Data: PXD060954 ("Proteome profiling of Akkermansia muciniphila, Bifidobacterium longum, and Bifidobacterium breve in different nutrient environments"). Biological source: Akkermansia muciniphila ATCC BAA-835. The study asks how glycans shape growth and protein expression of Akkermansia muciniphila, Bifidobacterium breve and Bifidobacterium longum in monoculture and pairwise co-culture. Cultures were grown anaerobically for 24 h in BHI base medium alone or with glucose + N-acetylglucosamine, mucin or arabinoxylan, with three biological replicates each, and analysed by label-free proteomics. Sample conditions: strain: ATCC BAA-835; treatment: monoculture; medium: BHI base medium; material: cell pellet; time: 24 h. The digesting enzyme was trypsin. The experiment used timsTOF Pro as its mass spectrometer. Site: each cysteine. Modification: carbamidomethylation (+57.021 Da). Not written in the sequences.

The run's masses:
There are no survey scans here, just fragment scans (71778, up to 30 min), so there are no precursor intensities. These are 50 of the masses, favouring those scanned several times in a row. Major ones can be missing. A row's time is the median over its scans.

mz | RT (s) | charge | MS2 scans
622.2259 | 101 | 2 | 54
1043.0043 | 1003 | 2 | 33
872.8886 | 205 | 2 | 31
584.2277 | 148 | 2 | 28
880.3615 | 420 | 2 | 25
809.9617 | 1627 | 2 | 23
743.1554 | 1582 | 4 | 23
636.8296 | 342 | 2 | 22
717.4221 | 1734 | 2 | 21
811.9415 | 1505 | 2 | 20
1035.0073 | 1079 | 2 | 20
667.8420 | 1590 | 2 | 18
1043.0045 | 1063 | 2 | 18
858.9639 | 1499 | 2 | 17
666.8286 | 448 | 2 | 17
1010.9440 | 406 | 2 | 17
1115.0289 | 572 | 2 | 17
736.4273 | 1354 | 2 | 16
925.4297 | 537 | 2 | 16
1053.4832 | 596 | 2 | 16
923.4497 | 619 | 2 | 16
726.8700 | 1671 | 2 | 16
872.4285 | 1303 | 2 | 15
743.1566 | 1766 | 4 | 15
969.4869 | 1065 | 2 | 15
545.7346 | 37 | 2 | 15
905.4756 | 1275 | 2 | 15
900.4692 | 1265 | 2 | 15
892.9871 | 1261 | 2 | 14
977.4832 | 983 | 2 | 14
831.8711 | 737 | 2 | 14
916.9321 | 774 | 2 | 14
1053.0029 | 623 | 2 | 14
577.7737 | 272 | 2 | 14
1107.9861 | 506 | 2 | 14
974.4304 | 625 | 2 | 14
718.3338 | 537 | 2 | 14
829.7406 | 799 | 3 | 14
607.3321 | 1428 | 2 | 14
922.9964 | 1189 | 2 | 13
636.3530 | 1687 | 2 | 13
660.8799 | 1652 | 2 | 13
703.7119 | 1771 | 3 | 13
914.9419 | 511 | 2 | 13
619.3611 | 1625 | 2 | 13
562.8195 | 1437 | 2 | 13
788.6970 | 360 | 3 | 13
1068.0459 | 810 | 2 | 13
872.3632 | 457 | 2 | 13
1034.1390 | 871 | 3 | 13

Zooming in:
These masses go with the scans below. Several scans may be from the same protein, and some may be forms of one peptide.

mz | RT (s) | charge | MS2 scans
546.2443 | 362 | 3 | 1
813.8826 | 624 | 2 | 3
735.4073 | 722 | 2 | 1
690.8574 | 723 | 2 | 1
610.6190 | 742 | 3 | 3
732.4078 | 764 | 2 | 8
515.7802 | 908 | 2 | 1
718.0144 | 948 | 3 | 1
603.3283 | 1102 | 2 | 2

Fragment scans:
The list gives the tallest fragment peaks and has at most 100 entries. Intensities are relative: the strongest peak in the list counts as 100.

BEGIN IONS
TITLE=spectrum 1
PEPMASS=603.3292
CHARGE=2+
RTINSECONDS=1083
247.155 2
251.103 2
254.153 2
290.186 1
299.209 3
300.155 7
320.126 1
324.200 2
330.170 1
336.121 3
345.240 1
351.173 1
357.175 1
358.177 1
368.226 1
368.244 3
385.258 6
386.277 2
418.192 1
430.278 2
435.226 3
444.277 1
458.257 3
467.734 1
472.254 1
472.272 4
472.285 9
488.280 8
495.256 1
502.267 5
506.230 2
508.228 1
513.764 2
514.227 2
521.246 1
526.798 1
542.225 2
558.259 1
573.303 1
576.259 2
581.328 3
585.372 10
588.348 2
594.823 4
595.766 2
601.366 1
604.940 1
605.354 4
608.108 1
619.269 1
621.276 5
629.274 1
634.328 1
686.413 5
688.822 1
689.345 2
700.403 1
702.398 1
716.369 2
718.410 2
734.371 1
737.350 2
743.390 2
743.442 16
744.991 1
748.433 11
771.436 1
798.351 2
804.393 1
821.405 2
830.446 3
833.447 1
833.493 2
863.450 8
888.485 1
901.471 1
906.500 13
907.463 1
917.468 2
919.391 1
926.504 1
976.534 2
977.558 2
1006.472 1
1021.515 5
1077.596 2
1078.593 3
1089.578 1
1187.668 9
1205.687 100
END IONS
What each peak is:
300.16,b3
336.12,DYG internal
368.23,y3-NH3
385.26,y3
435.23,YGTL internal
472.29,y4
502.27,y9-H2O^2+
585.37,y5
594.82,prec-NH3^2+
621.28,b6
686.41,y6
716.37,b7-H2O
734.37,b7
743.44,y7
821.41,b8
888.49,y8-H2O
906.50,y8
1021.52,y9
Proposed sequence: ALDYGTLSIPR (prob. 0.99)
From: Crossover junction endodeoxyribonuclease RuvC (ruvC, B2UP63)
Likely interfering peptide: KTLDFILEAR (2+), giving b4 458.26, y4 488.28, y5 601.37, b6 718.41, y6 748.43, y9 1077.60

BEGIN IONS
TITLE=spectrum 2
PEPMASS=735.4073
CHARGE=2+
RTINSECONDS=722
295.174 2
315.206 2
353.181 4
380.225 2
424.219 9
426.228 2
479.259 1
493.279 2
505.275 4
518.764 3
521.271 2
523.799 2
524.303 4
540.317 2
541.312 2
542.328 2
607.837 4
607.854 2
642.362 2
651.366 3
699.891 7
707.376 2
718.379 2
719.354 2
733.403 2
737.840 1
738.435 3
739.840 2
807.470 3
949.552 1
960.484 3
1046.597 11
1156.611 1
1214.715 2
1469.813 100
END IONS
What each peak is:
315.21,y3
353.18,b4
424.22,b5
426.23,y4-NH3
479.26,PAPAAA internal
493.28,a6
521.27,b6
523.80,y11^2+
540.32,y5
607.85,y13^2+
642.36,y14-H2O^2+
651.37,y14^2+
699.89,y15^2+
807.47,y8
949.55,y10
1046.60,y11
1469.81,prec
Proposed sequence: APSPAPAAAPVPQPAK (prob. 0.99)
From: Uncharacterized protein (Amuc_1485, B2UL34)

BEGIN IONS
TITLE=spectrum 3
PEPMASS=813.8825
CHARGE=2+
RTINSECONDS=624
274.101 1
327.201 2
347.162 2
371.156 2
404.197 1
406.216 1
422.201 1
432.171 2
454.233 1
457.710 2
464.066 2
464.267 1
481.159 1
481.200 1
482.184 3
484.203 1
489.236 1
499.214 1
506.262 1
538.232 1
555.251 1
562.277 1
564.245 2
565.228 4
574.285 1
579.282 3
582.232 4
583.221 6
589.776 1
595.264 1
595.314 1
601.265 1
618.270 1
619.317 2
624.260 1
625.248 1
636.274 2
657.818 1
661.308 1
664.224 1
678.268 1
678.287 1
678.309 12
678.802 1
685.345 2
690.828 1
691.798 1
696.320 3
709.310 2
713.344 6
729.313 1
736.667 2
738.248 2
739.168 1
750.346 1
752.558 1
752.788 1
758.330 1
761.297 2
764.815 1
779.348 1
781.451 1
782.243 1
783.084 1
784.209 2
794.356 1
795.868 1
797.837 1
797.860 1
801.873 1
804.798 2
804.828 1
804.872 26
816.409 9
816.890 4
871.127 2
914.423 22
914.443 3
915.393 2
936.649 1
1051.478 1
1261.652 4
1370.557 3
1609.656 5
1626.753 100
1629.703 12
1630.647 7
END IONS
What each peak is:
274.10,SGE internal
371.16,PSGE internal
457.71,y8^2+
481.20,b5-H2O
482.18,b5-NH3
499.21,b5
657.82,y12^2+
696.32,b7-NH3
713.34,b7
804.87,prec-H2O^2+
914.42,y8
1626.75,prec
Proposed sequence: QPSGETLPPAEDETR (prob. 0.60)
From: Uncharacterized protein (Amuc_1485, B2UL34), if the peptide is right

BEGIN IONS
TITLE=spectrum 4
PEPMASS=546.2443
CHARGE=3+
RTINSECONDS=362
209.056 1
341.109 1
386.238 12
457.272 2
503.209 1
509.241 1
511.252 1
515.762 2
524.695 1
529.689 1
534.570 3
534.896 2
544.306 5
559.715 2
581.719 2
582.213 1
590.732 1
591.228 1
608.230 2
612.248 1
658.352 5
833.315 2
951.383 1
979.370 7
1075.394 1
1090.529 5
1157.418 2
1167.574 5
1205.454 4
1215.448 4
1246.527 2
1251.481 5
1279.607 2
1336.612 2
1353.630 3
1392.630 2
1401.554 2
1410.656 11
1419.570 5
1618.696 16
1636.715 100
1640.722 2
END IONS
What each peak is:
209.06,b2-H2O
341.11,b4
386.24,y4
457.27,y5
515.76,y10^2+
544.31,y6
581.72,b11-H2O^2+
582.21,b11-NH3^2+
590.73,b11^2+
591.23,b11^2+ M+1
658.35,y7
833.32,b8-NH3
979.37,b9
1075.39,b10-H2O
1167.57,y11
1251.48,b12
1336.61,y13-NH3
1353.63,y13
1392.63,y14-H2O
1401.55,b14-H2O
1410.66,y14
1419.57,b14
1636.72,prec
Proposed sequence: EN[Ammonia-loss]GGEHKDENSAPAAK (prob. 0.75)
From: Uncharacterized protein (Amuc_1485, B2UL34), if the peptide is right

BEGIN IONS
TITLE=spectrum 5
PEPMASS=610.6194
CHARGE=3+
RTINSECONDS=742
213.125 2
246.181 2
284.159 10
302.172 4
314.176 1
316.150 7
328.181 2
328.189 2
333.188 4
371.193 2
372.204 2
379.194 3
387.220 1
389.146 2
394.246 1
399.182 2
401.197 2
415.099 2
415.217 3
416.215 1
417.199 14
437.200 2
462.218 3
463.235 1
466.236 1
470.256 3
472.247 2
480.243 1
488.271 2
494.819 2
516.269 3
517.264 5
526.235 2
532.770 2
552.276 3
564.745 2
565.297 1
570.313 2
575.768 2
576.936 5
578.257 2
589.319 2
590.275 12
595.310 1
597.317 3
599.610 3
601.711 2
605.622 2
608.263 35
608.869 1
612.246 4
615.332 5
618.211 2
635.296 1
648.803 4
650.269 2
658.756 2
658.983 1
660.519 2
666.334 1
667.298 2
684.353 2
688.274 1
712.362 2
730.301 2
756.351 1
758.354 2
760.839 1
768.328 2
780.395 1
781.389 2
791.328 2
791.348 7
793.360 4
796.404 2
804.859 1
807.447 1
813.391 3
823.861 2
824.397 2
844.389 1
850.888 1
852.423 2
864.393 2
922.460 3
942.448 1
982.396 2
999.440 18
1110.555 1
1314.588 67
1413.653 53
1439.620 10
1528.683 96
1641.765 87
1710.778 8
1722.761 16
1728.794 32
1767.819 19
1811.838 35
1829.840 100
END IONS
What each peak is:
284.16,b3-H2O
302.17,b3
316.15,SLD internal
333.19,y3
399.18,b4-H2O
415.22,SLDV internal
417.20,b4
488.27,a5
516.27,b5
564.75,y10^2+
576.94,y16^3+
597.32,b6-H2O
608.26,y11^2+
615.33,b6
684.35,b7-H2O
791.35,y7
813.39,b8-H2O
999.44,y9
1314.59,y12
1413.65,y13
1528.68,y14
1641.77,y15
1710.78,y16-H2O
1728.79,y16
1829.84,prec
Proposed sequence: TSLDVVSEHAAEEESAR (prob. 0.99)
From: Uncharacterized protein (Amuc_1485, B2UL34)

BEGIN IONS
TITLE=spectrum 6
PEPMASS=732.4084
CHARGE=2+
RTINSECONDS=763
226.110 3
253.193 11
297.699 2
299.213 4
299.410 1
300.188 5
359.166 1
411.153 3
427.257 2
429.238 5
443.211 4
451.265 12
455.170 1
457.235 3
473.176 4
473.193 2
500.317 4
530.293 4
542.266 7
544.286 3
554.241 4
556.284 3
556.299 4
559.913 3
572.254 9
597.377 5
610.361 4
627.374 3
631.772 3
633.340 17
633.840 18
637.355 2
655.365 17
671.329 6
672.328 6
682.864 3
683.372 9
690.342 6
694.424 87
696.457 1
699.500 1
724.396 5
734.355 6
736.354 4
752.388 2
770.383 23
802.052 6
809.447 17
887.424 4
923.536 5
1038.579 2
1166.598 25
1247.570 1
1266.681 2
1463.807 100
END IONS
What each peak is:
427.26,b4
443.21,VVED internal
451.27,PPAGK internal
500.32,y5
597.38,y6
633.34,y12^2+
633.84,y12^2+ M+1
637.36,b6-H2O
655.37,b6
682.86,y13^2+
694.42,y7
752.39,b7-H2O
770.38,b7
809.45,y8
1166.60,y11
1463.81,prec
Proposed sequence: VVVEDLDPPAGKPK (prob. 0.99)
From: Uncharacterized protein (Amuc_1485, B2UL34)

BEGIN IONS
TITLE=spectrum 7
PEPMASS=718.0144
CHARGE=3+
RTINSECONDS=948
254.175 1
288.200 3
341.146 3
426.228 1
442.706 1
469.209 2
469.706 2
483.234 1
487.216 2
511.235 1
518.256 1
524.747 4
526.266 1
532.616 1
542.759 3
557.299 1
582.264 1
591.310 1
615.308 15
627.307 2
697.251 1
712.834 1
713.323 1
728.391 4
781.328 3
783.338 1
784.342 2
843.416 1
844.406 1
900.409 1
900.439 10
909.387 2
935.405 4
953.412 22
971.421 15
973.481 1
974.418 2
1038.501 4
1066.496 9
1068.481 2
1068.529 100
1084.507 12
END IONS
What each peak is:
288.20,y2
341.15,PAGD internal
483.23,a4
511.24,b4
518.26,y4
542.76,b10^2+
591.31,y11^2+
615.31,y5
728.39,y6
783.34,b7
843.42,y7
900.44,y8
953.41,b9-H2O
971.42,b9
1066.50,b10-H2O
1068.53,y10
1084.51,b10
Proposed sequence: IMHEQGSTSIPAGDLPDDIR (prob. 0.99)
From: Uncharacterized protein (Amuc_1485, B2UL34)

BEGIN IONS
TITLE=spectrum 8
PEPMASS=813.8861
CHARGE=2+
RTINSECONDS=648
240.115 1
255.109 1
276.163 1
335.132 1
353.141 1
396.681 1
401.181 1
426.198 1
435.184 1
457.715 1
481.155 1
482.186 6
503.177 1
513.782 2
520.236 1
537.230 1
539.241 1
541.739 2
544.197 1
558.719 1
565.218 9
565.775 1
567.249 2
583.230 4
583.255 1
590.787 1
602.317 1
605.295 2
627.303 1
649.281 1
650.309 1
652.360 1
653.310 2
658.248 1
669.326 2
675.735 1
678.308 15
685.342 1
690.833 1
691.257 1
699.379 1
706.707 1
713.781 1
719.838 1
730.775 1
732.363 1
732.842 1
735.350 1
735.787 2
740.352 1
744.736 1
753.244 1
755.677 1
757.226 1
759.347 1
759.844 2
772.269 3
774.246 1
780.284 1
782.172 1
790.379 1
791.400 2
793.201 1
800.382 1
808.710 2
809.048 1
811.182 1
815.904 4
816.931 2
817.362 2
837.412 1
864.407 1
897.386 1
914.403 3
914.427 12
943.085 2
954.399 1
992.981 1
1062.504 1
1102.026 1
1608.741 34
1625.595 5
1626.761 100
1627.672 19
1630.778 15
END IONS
What each peak is:
276.16,y2
353.14,b4-NH3
457.72,y8^2+
482.19,b5-NH3
520.24,y4
583.23,b6-NH3
649.28,y5
817.36,y7
897.39,y8-NH3
914.43,y8
1626.76,prec
Proposed sequence: QPSGETLPPAEDETR (prob. 0.90)
From: Uncharacterized protein (Amuc_1485, B2UL34)

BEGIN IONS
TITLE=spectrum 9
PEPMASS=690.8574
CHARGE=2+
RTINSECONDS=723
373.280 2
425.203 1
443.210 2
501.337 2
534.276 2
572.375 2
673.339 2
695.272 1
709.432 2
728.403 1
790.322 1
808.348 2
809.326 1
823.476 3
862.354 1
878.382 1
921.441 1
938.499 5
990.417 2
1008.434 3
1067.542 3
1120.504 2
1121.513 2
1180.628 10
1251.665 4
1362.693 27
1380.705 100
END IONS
What each peak is:
373.28,y3
425.20,b4-H2O
443.21,b4
501.34,y4
534.28,y9^2+
572.38,y5
709.43,y6
823.48,y7
938.50,y8
990.42,b9-H2O
1008.43,b9
1067.54,y9
1121.51,b10
1180.63,y10
1251.67,y11
1380.71,prec
Proposed sequence: EALEDNHAQLLK (prob. 0.99)
From: Uncharacterized protein (Amuc_1485, B2UL34)

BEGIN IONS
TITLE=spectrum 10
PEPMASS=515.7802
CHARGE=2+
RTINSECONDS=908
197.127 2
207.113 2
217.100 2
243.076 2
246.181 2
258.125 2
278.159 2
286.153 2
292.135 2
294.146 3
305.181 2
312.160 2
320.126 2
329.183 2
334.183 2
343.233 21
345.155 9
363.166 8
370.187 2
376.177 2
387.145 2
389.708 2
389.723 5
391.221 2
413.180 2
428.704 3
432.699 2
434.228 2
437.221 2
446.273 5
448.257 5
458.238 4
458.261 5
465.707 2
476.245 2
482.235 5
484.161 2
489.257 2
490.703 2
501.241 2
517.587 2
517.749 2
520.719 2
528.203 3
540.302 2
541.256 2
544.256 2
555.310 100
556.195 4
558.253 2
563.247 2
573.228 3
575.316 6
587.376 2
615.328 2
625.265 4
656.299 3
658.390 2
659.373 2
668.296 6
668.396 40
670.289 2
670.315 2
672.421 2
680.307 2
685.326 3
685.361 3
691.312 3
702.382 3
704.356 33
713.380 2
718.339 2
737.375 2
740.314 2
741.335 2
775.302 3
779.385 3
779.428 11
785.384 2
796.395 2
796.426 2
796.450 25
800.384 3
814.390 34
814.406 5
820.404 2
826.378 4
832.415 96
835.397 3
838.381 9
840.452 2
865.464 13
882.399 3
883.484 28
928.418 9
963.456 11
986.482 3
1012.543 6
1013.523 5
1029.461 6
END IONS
What each peak is:
197.13,PV internal
207.11,a2
217.10,b2-H2O
246.18,y2
278.16,y5^2+
329.18,SQL internal
343.23,y3
345.16,b3-H2O
363.17,b3
389.72,y7-H2O^2+
448.26,a4
458.24,b4-H2O
458.26,y4
476.25,b4
555.31,y5
668.40,y6
670.32,b6-H2O
779.43,y7-NH3
785.38,b7
796.45,y7
865.46,y8-H2O
883.48,y8
Proposed sequence: FSQLPDPVK (prob. 0.99)
From: Uncharacterized protein (Amuc_1485, B2UL34)

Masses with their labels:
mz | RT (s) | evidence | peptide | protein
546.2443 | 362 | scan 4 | EN[Ammonia-loss]GGEHKDENSAPAAK (uncertain) | Uncharacterized protein (B2UL34), if the peptide is right
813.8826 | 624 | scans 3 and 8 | QPSGETLPPAEDETR | Uncharacterized protein (B2UL34)
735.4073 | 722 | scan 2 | APSPAPAAAPVPQPAK | Uncharacterized protein (B2UL34)
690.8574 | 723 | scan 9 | EALEDNHAQLLK | Uncharacterized protein (B2UL34)
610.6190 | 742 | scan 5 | TSLDVVSEHAAEEESAR | Uncharacterized protein (B2UL34)
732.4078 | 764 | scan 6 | VVVEDLDPPAGKPK | Uncharacterized protein (B2UL34)
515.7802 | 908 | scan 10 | FSQLPDPVK | Uncharacterized protein (B2UL34)
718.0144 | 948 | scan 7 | IMHEQGSTSIPAGDLPDDIR | Uncharacterized protein (B2UL34)
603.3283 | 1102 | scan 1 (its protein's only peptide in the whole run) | ALDYGTLSIPR | ruvC (rests on one peptide)

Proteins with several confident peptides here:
- Scans 2, 5, 6, 7, 8, 9 and 10: 7 peptides of Uncharacterized protein (Amuc_1485, B2UL34). These scans cover residues 9-23, 48-64, 101-109, 113-124, 224-243, 272-287 and 290-303 of its 334 residues. Scans 3 and 4 may belong here too.